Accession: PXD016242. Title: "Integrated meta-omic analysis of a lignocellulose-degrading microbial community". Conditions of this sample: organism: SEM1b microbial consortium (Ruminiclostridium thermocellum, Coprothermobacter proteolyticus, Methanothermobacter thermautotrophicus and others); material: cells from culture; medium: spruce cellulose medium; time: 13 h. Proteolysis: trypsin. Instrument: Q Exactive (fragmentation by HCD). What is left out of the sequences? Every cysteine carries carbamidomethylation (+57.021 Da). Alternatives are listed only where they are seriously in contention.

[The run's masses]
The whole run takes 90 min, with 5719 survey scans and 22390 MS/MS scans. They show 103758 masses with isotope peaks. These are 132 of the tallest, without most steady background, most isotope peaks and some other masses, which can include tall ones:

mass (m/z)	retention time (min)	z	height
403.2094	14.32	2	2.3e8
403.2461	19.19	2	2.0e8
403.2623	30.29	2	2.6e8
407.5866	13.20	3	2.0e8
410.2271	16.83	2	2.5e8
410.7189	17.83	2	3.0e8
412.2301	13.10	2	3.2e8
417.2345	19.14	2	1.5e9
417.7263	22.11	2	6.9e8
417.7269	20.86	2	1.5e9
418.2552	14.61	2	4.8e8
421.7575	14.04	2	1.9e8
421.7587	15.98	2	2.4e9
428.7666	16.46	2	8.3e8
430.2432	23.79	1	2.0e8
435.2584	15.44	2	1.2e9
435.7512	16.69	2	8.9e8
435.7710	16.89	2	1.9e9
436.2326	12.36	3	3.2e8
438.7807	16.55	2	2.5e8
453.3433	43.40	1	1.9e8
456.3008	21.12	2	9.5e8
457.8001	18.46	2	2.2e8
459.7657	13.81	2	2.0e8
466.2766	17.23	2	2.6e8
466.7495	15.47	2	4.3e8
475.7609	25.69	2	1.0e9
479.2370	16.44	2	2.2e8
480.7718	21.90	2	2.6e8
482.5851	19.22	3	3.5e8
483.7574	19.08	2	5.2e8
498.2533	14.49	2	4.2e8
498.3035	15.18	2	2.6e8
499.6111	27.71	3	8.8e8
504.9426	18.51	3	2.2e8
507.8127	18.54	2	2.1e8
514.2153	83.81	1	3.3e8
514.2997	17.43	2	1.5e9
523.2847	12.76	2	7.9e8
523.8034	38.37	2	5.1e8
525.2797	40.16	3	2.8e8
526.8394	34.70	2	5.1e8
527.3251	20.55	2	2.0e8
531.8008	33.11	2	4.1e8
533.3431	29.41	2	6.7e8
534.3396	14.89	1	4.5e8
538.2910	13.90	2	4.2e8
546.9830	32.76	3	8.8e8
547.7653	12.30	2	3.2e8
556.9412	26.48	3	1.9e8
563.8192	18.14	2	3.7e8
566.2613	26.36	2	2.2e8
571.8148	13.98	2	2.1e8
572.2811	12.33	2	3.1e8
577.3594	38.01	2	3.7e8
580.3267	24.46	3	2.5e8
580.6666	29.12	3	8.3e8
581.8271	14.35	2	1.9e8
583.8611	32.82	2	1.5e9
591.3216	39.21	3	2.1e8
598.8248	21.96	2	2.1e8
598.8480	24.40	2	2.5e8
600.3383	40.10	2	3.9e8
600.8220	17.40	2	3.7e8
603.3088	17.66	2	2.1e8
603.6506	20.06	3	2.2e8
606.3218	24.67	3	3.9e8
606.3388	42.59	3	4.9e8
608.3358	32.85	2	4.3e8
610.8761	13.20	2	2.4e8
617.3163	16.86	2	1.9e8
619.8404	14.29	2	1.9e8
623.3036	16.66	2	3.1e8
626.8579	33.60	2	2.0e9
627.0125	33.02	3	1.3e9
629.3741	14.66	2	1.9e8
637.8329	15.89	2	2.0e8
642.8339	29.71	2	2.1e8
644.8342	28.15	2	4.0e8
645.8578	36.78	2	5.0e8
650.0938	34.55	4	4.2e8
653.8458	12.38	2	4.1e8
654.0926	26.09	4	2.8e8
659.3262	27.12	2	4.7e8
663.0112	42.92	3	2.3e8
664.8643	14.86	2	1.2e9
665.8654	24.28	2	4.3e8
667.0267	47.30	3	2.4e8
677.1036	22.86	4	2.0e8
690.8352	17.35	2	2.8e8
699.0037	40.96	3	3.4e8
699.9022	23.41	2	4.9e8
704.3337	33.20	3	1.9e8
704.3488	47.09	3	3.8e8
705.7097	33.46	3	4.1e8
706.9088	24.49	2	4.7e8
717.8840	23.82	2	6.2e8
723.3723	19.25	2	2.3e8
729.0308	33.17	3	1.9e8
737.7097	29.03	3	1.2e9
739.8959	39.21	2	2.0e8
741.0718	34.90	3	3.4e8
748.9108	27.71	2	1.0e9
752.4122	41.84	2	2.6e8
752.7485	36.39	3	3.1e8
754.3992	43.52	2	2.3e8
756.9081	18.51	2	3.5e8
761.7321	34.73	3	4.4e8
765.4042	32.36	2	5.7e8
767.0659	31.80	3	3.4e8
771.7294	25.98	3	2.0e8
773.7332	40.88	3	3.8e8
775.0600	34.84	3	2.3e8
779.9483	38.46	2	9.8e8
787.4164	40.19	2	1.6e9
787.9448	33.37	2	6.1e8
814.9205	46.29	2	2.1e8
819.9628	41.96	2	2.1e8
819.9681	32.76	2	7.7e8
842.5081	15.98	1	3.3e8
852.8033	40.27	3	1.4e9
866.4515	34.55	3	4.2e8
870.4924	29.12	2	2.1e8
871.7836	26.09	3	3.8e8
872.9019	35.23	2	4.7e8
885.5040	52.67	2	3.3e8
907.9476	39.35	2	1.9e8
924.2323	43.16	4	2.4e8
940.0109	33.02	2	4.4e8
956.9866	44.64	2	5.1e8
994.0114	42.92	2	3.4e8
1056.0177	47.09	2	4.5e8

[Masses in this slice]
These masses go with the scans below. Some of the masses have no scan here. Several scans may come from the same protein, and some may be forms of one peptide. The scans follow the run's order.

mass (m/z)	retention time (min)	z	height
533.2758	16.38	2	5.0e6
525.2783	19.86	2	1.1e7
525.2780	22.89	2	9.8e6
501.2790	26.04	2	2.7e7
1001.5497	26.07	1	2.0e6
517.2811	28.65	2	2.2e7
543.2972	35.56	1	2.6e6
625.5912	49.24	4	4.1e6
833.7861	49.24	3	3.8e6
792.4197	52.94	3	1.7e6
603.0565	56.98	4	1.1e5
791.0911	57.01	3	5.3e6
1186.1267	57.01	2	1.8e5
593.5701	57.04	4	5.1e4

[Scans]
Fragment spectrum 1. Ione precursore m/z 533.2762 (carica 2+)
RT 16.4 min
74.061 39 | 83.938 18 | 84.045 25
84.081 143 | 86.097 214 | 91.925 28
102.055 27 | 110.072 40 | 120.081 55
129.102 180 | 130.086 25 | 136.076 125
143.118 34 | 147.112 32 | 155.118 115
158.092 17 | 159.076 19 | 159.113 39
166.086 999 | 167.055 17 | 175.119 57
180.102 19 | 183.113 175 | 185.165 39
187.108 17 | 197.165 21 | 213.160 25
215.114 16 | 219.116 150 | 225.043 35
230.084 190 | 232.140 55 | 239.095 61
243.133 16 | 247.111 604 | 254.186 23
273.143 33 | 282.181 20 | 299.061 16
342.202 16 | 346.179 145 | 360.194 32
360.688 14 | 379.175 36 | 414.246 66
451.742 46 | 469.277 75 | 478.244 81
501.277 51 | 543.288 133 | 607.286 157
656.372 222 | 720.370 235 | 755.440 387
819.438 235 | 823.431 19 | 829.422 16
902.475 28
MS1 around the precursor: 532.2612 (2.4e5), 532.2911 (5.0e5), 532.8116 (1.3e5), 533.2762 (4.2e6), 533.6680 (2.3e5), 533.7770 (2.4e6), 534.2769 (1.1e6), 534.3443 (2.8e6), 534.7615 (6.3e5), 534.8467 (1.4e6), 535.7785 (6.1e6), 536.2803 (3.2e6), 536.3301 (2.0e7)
Plausible peptides:
1. VM[+15.9949]VLEVM[+15.9949]GR	99%
Source protein: 6-phosphofructokinase 1 (Phosphofructokinase 1)(Phosphohexokinase 1) (ATP-PFK) (COPRO5265_0860, B5Y8V1, Coprothermobacter proteolyticus)
Peak labels: 175.119 is y_1, 232.140 is y_2, 379.175 is y_3, 478.244 is y_4, 607.286 is y_5, 720.370 is y_6, 360.688 is y_6++, 819.438 is y_7, 247.111 is b_2, 346.179 is b_3, 158.092 is y_1-NH3, 215.114 is y_2-NH3, 414.246 is y_4-CH4SO, 543.288 is y_5-CH4SO, 656.372 is y_6-CH4SO, 755.440 is y_7-CH4SO, 902.475 is y_8-CH4SO, 183.113 is b_2-CH4SO, 282.181 is b_3-CH4SO, 219.116 is a_2, 501.277 is p-CH4SO++, 342.202 is int(VLE), 360.194 is int(M[+15.9949]VL), 84.045 is E-H2O immonium, 86.097 is L/I immonium, 102.055 is E immonium

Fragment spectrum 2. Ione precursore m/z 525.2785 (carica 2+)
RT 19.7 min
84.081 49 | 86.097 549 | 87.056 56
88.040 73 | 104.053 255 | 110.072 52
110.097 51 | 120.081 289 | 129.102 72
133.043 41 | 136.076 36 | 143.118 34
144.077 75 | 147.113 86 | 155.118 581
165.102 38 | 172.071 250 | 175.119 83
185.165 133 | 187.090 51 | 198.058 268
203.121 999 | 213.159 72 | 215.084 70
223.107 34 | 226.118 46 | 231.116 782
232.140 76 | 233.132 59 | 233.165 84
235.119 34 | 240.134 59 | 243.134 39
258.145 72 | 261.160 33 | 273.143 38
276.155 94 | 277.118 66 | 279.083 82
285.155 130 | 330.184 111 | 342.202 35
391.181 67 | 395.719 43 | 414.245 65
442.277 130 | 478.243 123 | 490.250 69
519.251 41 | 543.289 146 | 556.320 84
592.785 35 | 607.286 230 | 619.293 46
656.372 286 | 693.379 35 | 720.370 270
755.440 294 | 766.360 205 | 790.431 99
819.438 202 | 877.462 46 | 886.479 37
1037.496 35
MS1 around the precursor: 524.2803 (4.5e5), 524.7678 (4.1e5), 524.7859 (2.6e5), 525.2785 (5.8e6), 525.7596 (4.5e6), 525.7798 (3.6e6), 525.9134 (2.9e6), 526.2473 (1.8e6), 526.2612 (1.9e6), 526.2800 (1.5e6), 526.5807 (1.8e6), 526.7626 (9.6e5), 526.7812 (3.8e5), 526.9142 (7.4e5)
Compared with scan 1, the neutral mass is about 16.00 Da lighter. Recurring here: that scan's y_1, y_2, y_4, y_5, y_6 and y_7. Moved by the same mass: scan 1's b_2 to 231.116, b_3 to 330.184.
Plausible peptides:
1. VMVLEVM[+15.9949]GR	99%
Source protein: 6-phosphofructokinase 1 (Phosphofructokinase 1)(Phosphohexokinase 1) (ATP-PFK) (COPRO5265_0860, B5Y8V1, Coprothermobacter proteolyticus)
Peak labels: 175.119 is y_1, 232.140 is y_2, 478.243 is y_4, 607.286 is y_5, 720.370 is y_6, 819.438 is y_7, 231.116 is b_2, 330.184 is b_3, 414.245 is y_4-CH4SO, 543.289 is y_5-CH4SO, 656.372 is y_6-CH4SO, 755.440 is y_7-CH4SO, 886.479 is y_8-CH4SO, 203.121 is a_2, 185.165 is int(VL-CO), 213.159 is int(VL), 243.134 is int(LE), 342.202 is int(VLE), 86.097 is L/I immonium, 104.053 is M immonium
Further peaks fit a co-eluting peptide: NGIFEVDEK [z=2] - 147.113 is y_1, 172.071 is b_2, 276.155 is y_2, 285.155 is b_3, 391.181 is y_3, 490.250 is y_4, 619.293 is y_5, 766.360 is y_6

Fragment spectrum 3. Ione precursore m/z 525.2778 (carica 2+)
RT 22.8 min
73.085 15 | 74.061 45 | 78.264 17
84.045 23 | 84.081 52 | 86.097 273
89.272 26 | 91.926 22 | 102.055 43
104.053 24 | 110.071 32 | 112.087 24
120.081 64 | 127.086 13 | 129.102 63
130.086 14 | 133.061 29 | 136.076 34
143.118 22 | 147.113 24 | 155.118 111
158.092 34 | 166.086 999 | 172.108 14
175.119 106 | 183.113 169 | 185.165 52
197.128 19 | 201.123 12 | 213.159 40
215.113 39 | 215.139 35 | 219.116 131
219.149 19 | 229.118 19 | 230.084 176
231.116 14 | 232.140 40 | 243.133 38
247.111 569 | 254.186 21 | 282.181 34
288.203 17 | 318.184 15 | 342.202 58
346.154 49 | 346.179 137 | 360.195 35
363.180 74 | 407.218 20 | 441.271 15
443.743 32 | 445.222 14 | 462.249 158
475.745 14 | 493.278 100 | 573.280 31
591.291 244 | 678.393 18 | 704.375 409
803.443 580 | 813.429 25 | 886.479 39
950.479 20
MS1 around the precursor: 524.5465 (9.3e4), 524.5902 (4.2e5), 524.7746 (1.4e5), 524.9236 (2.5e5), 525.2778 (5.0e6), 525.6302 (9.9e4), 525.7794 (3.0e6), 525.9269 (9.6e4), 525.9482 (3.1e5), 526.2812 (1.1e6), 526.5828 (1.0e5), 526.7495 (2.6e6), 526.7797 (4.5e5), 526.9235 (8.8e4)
Against scan 1, the neutral mass is about 16.00 Da lighter. Recurring here: scan 1's b_2, b_3, y_1 and y_2. Shifted by that mass: that scan's y_3 to 363.180, y_4 to 462.249, y_5 to 591.291, y_6 to 704.375, y_7 to 803.443.
Plausible peptides:
1. VM[+15.9949]VLEVMGR	99%
Source protein: 6-phosphofructokinase 1 (Phosphofructokinase 1)(Phosphohexokinase 1) (ATP-PFK) (COPRO5265_0860, B5Y8V1, Coprothermobacter proteolyticus)
Peak labels: 175.119 is y_1, 232.140 is y_2, 363.180 is y_3, 462.249 is y_4, 591.291 is y_5, 704.375 is y_6, 803.443 is y_7, 950.479 is y_8, 475.745 is y_8++, 247.111 is b_2, 346.179 is b_3, 158.092 is y_1-NH3, 215.113 is y_2-NH3, 346.154 is y_3-NH3, 445.222 is y_4-NH3, 573.280 is y_5-H2O, 886.479 is y_8-CH4SO, 443.743 is y_8-CH4SO++, 183.113 is b_2-CH4SO, 282.181 is b_3-CH4SO, 219.116 is a_2, 318.184 is a_3, 493.278 is p-CH4SO++, 185.165 is int(VL-CO), 201.123 is int(EV-CO), 213.159 is int(VL), 215.139 is int(LE-CO), 229.118 is int(EV), 231.116 is int(VM), 243.133 is int(LE), 342.202 is int(VLE), 360.195 is int(M[+15.9949]VL), 441.271 is int(VLEV), 84.045 is E-H2O immonium, 86.097 is L/I immonium, 102.055 is E immonium, 104.053 is M immonium, 112.087 is R-NH3 immonium

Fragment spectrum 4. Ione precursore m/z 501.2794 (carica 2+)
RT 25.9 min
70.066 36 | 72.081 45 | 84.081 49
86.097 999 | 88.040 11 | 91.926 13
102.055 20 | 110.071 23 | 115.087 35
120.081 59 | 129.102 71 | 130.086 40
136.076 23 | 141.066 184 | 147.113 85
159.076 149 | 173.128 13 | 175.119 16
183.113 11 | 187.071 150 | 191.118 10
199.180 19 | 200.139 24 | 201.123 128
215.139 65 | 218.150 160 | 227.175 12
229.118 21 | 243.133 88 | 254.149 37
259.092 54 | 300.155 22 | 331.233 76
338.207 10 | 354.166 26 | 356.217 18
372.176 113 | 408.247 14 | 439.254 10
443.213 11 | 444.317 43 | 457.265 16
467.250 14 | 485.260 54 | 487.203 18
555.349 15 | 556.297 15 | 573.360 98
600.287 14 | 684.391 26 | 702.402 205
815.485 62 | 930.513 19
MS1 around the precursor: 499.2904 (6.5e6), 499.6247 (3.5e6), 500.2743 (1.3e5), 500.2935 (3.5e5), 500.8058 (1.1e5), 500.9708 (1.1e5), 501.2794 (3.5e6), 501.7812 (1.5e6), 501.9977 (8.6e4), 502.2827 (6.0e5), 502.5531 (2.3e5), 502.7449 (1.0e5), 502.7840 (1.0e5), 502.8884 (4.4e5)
Plausible peptides:
1. ADIEELIAK	99%
Source protein: 6-phosphofructokinase 1 (Phosphofructokinase 1)(Phosphohexokinase 1) (ATP-PFK) (COPRO5265_0860, B5Y8V1, Coprothermobacter proteolyticus)
Peak labels: 147.113 is y_1, 218.150 is y_2, 331.233 is y_3, 444.317 is y_4, 573.360 is y_5, 702.402 is y_6, 815.485 is y_7, 408.247 is y_7++, 930.513 is y_8, 187.071 is b_2, 300.155 is b_3, 129.102 is y_1-H2O, 130.086 is y_1-NH3, 200.139 is y_2-H2O, 201.123 is y_2-NH3, 555.349 is y_5-H2O, 684.391 is y_6-H2O, 159.076 is a_2, 199.180 is int(LI-CO), 215.139 is int(IE-CO), 227.175 is int(LI), 229.118 is int(DI), 243.133 is int(IE), 259.092 is int(EE), 338.207 is int(ELI-H2O), 354.166 is int(IEE-H2O), 356.217 is int(ELI), 372.176 is int(IEE), 485.260 is int(IEEL), 487.203 is int(DIEE), 84.081 is K-NH3 immonium, 86.097 is L/I immonium, 88.040 is D immonium, 102.055 is E immonium

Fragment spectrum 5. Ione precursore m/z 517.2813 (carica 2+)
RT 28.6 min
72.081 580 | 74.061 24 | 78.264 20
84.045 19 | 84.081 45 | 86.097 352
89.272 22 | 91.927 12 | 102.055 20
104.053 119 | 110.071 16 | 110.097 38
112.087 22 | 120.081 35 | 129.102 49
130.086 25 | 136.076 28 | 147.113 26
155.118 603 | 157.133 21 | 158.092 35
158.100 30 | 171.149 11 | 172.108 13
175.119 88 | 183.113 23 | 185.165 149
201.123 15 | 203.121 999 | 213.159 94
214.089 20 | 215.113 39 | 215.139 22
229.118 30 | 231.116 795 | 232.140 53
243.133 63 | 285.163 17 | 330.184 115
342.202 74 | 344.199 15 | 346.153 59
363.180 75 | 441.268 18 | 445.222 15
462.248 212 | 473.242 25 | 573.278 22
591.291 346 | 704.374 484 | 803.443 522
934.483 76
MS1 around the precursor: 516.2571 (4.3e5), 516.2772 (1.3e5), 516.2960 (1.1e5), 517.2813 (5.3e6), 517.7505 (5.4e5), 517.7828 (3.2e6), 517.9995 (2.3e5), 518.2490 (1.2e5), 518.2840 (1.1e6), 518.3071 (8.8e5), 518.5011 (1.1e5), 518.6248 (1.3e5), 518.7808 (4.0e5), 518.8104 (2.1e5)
Against scan 3, this peptide measures about 15.99 Da lighter. Shared peaks include scan 3's y_1, y_2, y_3, y_4, y_5, y_6 and y_7. Moved by the same mass: that scan's b_2 to 231.116, b_3 to 330.184, y_8 to 934.483.
Plausible peptides:
1. VMVLEVMGR	99%
Source protein: 6-phosphofructokinase 1 (Phosphofructokinase 1)(Phosphohexokinase 1) (ATP-PFK) (COPRO5265_0860, B5Y8V1, Coprothermobacter proteolyticus)
Peak labels: 175.119 is y_1, 232.140 is y_2, 363.180 is y_3, 462.248 is y_4, 591.291 is y_5, 704.374 is y_6, 803.443 is y_7, 934.483 is y_8, 231.116 is b_2, 330.184 is b_3, 158.092 is y_1-NH3, 215.113 is y_2-NH3, 346.153 is y_3-NH3, 445.222 is y_4-NH3, 573.278 is y_5-H2O, 203.121 is a_2, 185.165 is int(VL-CO), 201.123 is int(EV-CO), 213.159 is int(VL), 215.139 is int(LE-CO), 229.118 is int(EV), 243.133 is int(LE), 342.202 is int(VLE), 344.199 is int(MVL), 441.268 is int(VLEV), 473.242 is int(MVLE), 72.081 is V immonium, 84.045 is E-H2O immonium, 86.097 is L/I immonium, 102.055 is E immonium, 104.053 is M immonium, 112.087 is R-NH3 immonium

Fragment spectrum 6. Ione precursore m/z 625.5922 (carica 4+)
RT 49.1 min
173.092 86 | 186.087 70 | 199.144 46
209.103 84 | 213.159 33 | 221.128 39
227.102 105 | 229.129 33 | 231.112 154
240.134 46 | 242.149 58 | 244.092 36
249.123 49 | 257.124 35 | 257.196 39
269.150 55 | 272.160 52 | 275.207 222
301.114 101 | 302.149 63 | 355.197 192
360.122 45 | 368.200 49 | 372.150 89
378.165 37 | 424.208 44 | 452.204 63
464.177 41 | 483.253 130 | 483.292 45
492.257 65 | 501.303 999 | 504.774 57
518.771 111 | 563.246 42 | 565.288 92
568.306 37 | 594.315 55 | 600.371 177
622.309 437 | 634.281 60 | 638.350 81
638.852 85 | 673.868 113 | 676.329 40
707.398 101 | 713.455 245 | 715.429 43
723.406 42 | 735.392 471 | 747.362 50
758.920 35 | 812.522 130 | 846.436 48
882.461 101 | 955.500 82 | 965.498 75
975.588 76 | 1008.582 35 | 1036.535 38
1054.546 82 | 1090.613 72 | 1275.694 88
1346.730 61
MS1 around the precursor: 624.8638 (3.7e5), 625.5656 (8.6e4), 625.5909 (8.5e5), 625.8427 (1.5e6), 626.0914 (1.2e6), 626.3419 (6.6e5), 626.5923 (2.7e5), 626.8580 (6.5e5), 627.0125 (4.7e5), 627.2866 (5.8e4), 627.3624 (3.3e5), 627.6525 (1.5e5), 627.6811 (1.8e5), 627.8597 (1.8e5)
Plausible peptides:
1. HAGWLGLFTAVAGGADYVLVPEKK	99%
Source protein: 6-phosphofructokinase 1 (Phosphofructokinase 1)(Phosphohexokinase 1) (ATP-PFK) (COPRO5265_0860, B5Y8V1, Coprothermobacter proteolyticus)
Peak labels: 275.207 is y_2, 501.303 is y_4, 600.371 is y_5, 713.455 is y_6, 812.522 is y_7, 975.588 is y_8, 1090.613 is y_9, 1275.694 is y_12, 638.350 is y_12++, 1346.730 is y_13, 673.868 is y_13++, 723.406 is y_14++, 758.920 is y_15++, 209.103 is b_2, 452.204 is b_4, 565.288 is b_5, 622.309 is b_6, 735.392 is b_7, 368.200 is b_7++, 882.461 is b_8, 492.257 is b_9++, 1054.546 is b_10, 257.196 is y_2-H2O, 483.292 is y_4-H2O, 242.149 is y_4-H2O++, 965.498 is b_9-H2O, 483.253 is b_9-H2O++, 1036.535 is b_10-H2O, 518.771 is b_10-H2O++, 568.306 is b_11-H2O++, 424.208 is a_4, 594.315 is a_6, 707.398 is a_7, 173.092 is int(TA), 186.087 is int(AGG), 213.159 is int(VL), 221.128 is int(FT-CO), 227.102 is int(PE), 231.112 is int(FT-H2O), 244.092 is int(GAD), 249.123 is int(FT), 257.124 is int(AGGA), 272.160 is int(TAV), 301.114 is int(GGAD), 355.197 is int(PEK), 378.165 is int(DYV), 638.852 is y_12++ isotope

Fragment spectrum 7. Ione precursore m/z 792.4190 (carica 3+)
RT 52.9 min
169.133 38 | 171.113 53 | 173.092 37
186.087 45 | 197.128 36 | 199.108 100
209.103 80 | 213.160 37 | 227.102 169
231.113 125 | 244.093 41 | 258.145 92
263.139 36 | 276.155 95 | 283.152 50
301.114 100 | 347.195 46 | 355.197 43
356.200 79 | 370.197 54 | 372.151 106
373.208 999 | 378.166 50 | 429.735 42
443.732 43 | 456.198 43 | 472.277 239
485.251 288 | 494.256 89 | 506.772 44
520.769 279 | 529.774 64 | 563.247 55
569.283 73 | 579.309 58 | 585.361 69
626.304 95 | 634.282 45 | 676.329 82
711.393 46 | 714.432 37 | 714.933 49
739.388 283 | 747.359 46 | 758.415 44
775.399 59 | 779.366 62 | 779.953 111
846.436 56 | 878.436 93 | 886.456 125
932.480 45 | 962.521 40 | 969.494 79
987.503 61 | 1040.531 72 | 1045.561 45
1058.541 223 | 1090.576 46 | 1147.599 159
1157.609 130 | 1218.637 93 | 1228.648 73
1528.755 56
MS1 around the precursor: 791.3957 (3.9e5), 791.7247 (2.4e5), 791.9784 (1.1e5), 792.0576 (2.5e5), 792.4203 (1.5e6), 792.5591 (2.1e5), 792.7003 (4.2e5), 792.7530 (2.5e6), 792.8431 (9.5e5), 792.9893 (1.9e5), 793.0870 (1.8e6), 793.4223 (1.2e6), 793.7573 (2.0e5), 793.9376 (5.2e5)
Plausible peptides:
1. HAGW[+3.9949]LGLFTAVAGGADYVLVPEK	85%
Source protein: 6-phosphofructokinase 1 (Phosphofructokinase 1)(Phosphohexokinase 1) (ATP-PFK) (COPRO5265_0860, B5Y8V1, Coprothermobacter proteolyticus)
Peak labels: 276.155 is y_2, 373.208 is y_3, 472.277 is y_4, 585.361 is y_5, 962.521 is y_8, 1090.576 is y_10, 1147.599 is y_11, 1218.637 is y_12, 209.103 is b_2, 456.198 is b_4, 569.283 is b_5, 626.304 is b_6, 739.388 is b_7, 370.197 is b_7++, 886.456 is b_8, 443.732 is b_8++, 987.503 is b_9, 494.256 is b_9++, 1058.541 is b_10, 529.774 is b_10++, 1157.609 is b_11, 579.309 is b_11++, 1228.648 is b_12, 1528.755 is b_16, 258.145 is y_2-H2O, 355.197 is y_3-H2O, 969.494 is b_9-H2O, 485.251 is b_9-H2O++, 1040.531 is b_10-H2O, 520.769 is b_10-H2O++, 711.393 is a_7, 169.133 is int(VP-CO), 171.113 is int(LG), 173.092 is int(TA), 186.087 is int(AGG), 197.128 is int(VP), 199.108 is int(PE-CO), 213.160 is int(VL), 227.102 is int(PE), 244.093 is int(GAD), 263.139 is int(YV), 301.114 is int(GGAD), 378.166 is int(DYV)

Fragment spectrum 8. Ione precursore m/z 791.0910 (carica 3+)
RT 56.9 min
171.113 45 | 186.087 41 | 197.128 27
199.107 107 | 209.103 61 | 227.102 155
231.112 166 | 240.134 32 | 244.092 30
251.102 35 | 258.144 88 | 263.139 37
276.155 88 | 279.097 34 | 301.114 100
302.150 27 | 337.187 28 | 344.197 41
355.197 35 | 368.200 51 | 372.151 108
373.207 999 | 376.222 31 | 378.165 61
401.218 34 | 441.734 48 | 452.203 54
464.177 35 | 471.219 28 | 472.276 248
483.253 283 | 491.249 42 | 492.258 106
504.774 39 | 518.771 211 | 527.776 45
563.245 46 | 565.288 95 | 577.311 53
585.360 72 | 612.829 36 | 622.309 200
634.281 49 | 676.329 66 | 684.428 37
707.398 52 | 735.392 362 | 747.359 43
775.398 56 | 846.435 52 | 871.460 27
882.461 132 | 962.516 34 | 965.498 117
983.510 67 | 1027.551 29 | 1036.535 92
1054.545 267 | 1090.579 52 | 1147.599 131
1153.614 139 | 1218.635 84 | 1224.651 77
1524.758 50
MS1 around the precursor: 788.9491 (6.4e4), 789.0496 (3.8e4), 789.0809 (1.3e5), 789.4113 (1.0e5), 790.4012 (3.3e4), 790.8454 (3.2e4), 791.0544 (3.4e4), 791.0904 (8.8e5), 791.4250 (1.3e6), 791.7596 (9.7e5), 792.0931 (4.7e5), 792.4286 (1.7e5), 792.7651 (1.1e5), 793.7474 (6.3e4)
Against scan 7, the neutral mass is about 3.98 Da lighter. The peaks in common include that scan's y_2, y_3, y_4, y_5, y_8, y_10, y_11 and y_12. Shifted by that mass, divided by the ion's charge: scan 7's b_4 to 452.203, b_5 to 565.288, b_6 to 622.309, b_7 to 735.392, b_7++ to 368.200.
Plausible peptides:
1. HAGWLGLFTAVAGGADYVLVPEK	90%
Source protein: 6-phosphofructokinase 1 (Phosphofructokinase 1)(Phosphohexokinase 1) (ATP-PFK) (COPRO5265_0860, B5Y8V1, Coprothermobacter proteolyticus)
Peak labels: 276.155 is y_2, 373.207 is y_3, 472.276 is y_4, 585.360 is y_5, 684.428 is y_6, 962.516 is y_8, 1090.579 is y_10, 1147.599 is y_11, 1218.635 is y_12, 209.103 is b_2, 452.203 is b_4, 565.288 is b_5, 622.309 is b_6, 735.392 is b_7, 368.200 is b_7++, 882.461 is b_8, 441.734 is b_8++, 983.510 is b_9, 492.258 is b_9++, 1054.545 is b_10, 527.776 is b_10++, 1153.614 is b_11, 577.311 is b_11++, 1224.651 is b_12, 612.829 is b_12++, 1524.758 is b_16, 258.144 is y_2-H2O, 355.197 is y_3-H2O, 965.498 is b_9-H2O, 483.253 is b_9-H2O++, 1036.535 is b_10-H2O, 518.771 is b_10-H2O++, 707.398 is a_7, 171.113 is int(LG), 186.087 is int(AGG), 197.128 is int(VP), 199.107 is int(PE-CO), 227.102 is int(PE), 244.092 is int(GAD), 251.102 is int(DY-CO), 263.139 is int(YV), 279.097 is int(DY), 301.114 is int(GGAD), 376.222 is int(YVL), 378.165 is int(DYV), 491.249 is int(DYVL)

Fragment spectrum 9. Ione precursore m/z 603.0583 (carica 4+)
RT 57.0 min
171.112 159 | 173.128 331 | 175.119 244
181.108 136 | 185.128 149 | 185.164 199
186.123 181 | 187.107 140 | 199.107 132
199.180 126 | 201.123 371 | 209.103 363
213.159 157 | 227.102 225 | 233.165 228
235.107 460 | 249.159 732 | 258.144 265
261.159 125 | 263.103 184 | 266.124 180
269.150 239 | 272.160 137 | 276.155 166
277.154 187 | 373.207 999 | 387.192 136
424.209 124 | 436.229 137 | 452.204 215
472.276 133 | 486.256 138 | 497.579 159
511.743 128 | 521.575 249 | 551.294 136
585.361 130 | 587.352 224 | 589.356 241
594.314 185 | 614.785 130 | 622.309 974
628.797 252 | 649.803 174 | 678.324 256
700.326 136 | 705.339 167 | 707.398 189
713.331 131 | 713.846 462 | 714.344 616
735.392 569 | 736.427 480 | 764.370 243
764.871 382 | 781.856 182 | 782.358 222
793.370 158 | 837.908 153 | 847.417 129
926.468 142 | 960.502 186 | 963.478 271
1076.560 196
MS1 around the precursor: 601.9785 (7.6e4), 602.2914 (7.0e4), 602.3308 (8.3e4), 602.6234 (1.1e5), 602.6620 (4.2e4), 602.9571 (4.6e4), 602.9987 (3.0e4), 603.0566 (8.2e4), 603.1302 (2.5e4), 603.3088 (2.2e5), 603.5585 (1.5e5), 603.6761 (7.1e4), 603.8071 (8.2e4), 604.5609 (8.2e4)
Relative to scan 8, the neutral mass is about 37.95 Da heavier. The peaks in common include scan 8's b_2, b_4, b_6, b_7, y_2, y_3, y_4 and y_5.
Plausible peptides:
1. HAGWLGLFTAVAGGADYVLVPEK with a potassium ion in place of a proton (+37.956 Da); the site is not settled	90%
Source protein: 6-phosphofructokinase 1 (Phosphofructokinase 1)(Phosphohexokinase 1) (ATP-PFK) (COPRO5265_0860, B5Y8V1, Coprothermobacter proteolyticus)
Peak labels: 276.155 is y_2, 373.207 is y_3, 187.107 is y_3++, 472.276 is y_4, 585.361 is y_5, 628.797 is y_12++, 713.846 is y_14++, 764.370 is y_15++, 837.908 is y_16++, 209.103 is b_2, 266.124 is b_3, 452.204 is b_4, 622.309 is b_6, 735.392 is b_7, 781.856 is b_16++, 258.144 is y_2-H2O, 705.339 is y_14-NH3++, 181.108 is a_2, 424.209 is a_4, 594.314 is a_6, 707.398 is a_7, 272.160 is int(TAV), 714.344 is y_14++ isotope, 764.871 is y_15++ isotope, 782.358 is b_16++ isotope

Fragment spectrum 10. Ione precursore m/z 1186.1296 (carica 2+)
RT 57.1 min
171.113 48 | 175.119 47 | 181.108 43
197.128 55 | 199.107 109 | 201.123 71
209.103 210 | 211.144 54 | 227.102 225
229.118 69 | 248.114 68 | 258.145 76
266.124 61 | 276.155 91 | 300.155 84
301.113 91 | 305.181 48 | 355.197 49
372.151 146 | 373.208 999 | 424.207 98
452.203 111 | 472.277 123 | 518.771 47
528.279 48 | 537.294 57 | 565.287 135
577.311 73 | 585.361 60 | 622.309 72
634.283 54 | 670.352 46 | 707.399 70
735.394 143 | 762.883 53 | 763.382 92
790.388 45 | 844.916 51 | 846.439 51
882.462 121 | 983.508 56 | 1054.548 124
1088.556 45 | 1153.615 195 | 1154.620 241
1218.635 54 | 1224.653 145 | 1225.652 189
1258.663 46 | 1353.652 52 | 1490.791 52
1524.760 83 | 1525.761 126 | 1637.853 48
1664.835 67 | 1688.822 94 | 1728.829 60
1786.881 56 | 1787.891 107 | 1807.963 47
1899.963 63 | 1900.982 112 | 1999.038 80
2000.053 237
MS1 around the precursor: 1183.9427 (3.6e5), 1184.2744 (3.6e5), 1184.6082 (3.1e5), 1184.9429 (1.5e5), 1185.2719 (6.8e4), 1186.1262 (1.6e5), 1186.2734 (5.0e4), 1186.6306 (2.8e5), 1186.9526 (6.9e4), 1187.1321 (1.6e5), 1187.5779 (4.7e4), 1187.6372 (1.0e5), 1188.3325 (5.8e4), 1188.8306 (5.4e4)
Same neutral mass as scan 8, in a different charge state and at about the same time. The peaks in common include scan 8's b_11++, b_12, b_16, y_2, y_3, y_4, y_5 and y_12.
Plausible peptides:
1. HAGWLGLFTAVAGGADYVLVPEK	99%
Source protein: 6-phosphofructokinase 1 (Phosphofructokinase 1)(Phosphohexokinase 1) (ATP-PFK) (COPRO5265_0860, B5Y8V1, Coprothermobacter proteolyticus)
Peak labels: 276.155 is y_2, 373.208 is y_3, 472.277 is y_4, 585.361 is y_5, 1218.635 is y_12, 209.103 is b_2, 266.124 is b_3, 452.203 is b_4, 565.287 is b_5, 622.309 is b_6, 735.394 is b_7, 882.462 is b_8, 983.508 is b_9, 1054.548 is b_10, 1153.615 is b_11, 577.311 is b_11++, 1224.653 is b_12, 1524.760 is b_16, 762.883 is b_16++, 1786.881 is b_18, 1899.963 is b_19, 1999.038 is b_20, 258.145 is y_2-H2O, 355.197 is y_3-H2O, 248.114 is b_3-H2O, 181.108 is a_2, 424.207 is a_4, 537.294 is a_5, 707.399 is a_7, 171.113 is int(LG), 197.128 is int(VP), 199.107 is int(PE-CO), 227.102 is int(PE), 301.113 is int(GGAD), 763.382 is b_16++ isotope, 1154.620 is b_11 isotope, 1225.652 is b_12 isotope, 1525.761 is b_16 isotope, 1787.891 is b_18 isotope, 1900.982 is b_19 isotope

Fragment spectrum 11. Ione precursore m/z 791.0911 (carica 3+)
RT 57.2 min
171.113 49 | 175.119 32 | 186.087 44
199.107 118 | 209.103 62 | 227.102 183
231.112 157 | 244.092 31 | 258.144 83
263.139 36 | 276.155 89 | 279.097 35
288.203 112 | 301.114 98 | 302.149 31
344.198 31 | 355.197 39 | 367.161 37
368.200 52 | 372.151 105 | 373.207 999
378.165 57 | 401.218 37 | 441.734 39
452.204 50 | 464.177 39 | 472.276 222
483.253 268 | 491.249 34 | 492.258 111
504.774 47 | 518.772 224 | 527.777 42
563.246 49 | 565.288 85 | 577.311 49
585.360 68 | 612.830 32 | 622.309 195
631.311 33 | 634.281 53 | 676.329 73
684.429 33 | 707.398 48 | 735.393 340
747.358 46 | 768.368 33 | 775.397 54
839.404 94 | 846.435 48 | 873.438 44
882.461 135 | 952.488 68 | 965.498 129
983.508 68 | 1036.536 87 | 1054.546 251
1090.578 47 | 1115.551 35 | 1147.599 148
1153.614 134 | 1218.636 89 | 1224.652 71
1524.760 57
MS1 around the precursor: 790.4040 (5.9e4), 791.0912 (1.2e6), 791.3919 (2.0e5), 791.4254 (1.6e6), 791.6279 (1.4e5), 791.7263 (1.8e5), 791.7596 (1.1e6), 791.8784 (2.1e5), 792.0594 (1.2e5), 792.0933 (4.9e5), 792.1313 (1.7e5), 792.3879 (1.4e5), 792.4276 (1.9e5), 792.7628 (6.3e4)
Same precursor as scan 8 and at about the same time. Shared peaks include scan 8's y_2, y_3, y_4, y_5, y_6, y_10, y_11 and y_12.
Plausible peptides:
1. HAGWLGLFTAVAGGADYVLVPEK	90%
Source protein: 6-phosphofructokinase 1 (Phosphofructokinase 1)(Phosphohexokinase 1) (ATP-PFK) (COPRO5265_0860, B5Y8V1, Coprothermobacter proteolyticus)
Peak labels: 276.155 is y_2, 373.207 is y_3, 472.276 is y_4, 585.360 is y_5, 684.429 is y_6, 1090.578 is y_10, 1147.599 is y_11, 1218.636 is y_12, 209.103 is b_2, 452.204 is b_4, 565.288 is b_5, 622.309 is b_6, 735.393 is b_7, 368.200 is b_7++, 882.461 is b_8, 441.734 is b_8++, 983.508 is b_9, 492.258 is b_9++, 1054.546 is b_10, 527.777 is b_10++, 1153.614 is b_11, 577.311 is b_11++, 1224.652 is b_12, 612.830 is b_12++, 1524.760 is b_16, 258.144 is y_2-H2O, 355.197 is y_3-H2O, 965.498 is b_9-H2O, 483.253 is b_9-H2O++, 1036.536 is b_10-H2O, 518.772 is b_10-H2O++, 707.398 is a_7, 171.113 is int(LG), 186.087 is int(AGG), 199.107 is int(PE-CO), 227.102 is int(PE), 244.092 is int(GAD), 263.139 is int(YV), 279.097 is int(DY), 301.114 is int(GGAD), 378.165 is int(DYV), 491.249 is int(DYVL)

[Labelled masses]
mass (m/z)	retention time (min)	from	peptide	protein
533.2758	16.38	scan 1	VM[+15.9949]VLEVM[+15.9949]GR	6-phosphofructokinase 1 (Phosphofructokinase 1)(Phosphohexokinase 1) (ATP-PFK) (B5Y8V1)
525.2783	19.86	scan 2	VMVLEVM[+15.9949]GR	6-phosphofructokinase 1 (Phosphofructokinase 1)(Phosphohexokinase 1) (ATP-PFK) (B5Y8V1)
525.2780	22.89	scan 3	VM[+15.9949]VLEVMGR	6-phosphofructokinase 1 (Phosphofructokinase 1)(Phosphohexokinase 1) (ATP-PFK) (B5Y8V1)
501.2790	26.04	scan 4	ADIEELIAK	6-phosphofructokinase 1 (Phosphofructokinase 1)(Phosphohexokinase 1) (ATP-PFK) (B5Y8V1)
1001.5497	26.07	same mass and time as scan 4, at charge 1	ADIEELIAK	6-phosphofructokinase 1 (Phosphofructokinase 1)(Phosphohexokinase 1) (ATP-PFK) (B5Y8V1)
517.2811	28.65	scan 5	VMVLEVMGR	6-phosphofructokinase 1 (Phosphofructokinase 1)(Phosphohexokinase 1) (ATP-PFK) (B5Y8V1)
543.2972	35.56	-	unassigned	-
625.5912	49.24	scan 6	HAGWLGLFTAVAGGADYVLVPEKK	6-phosphofructokinase 1 (Phosphofructokinase 1)(Phosphohexokinase 1) (ATP-PFK) (B5Y8V1)
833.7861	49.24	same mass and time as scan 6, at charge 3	HAGWLGLFTAVAGGADYVLVPEKK	6-phosphofructokinase 1 (Phosphofructokinase 1)(Phosphohexokinase 1) (ATP-PFK) (B5Y8V1)
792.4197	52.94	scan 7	HAGW[+3.9949]LGLFTAVAGGADYVLVPEK	6-phosphofructokinase 1 (Phosphofructokinase 1)(Phosphohexokinase 1) (ATP-PFK) (B5Y8V1)
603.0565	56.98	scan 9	HAGWLGLFTAVAGGADYVLVPEK and a potassium ion in place of a proton (+37.956 Da), position not fixed by the fragments	6-phosphofructokinase 1 (Phosphofructokinase 1)(Phosphohexokinase 1) (ATP-PFK) (B5Y8V1)
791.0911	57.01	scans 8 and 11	HAGWLGLFTAVAGGADYVLVPEK	6-phosphofructokinase 1 (Phosphofructokinase 1)(Phosphohexokinase 1) (ATP-PFK) (B5Y8V1)
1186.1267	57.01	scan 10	HAGWLGLFTAVAGGADYVLVPEK	6-phosphofructokinase 1 (Phosphofructokinase 1)(Phosphohexokinase 1) (ATP-PFK) (B5Y8V1)
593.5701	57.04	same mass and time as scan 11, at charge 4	HAGWLGLFTAVAGGADYVLVPEK	6-phosphofructokinase 1 (Phosphofructokinase 1)(Phosphohexokinase 1) (ATP-PFK) (B5Y8V1)

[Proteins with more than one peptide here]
- Scans 1, 2, 3, 4, 5, 6, 7, 8, 9, 10 and 11: 4 peptides of 6-phosphofructokinase 1 (Phosphofructokinase 1)(Phosphohexokinase 1) (ATP-PFK) (COPRO5265_0860, B5Y8V1, Coprothermobacter proteolyticus). These scans cover residues 167-208 of its 344 residues.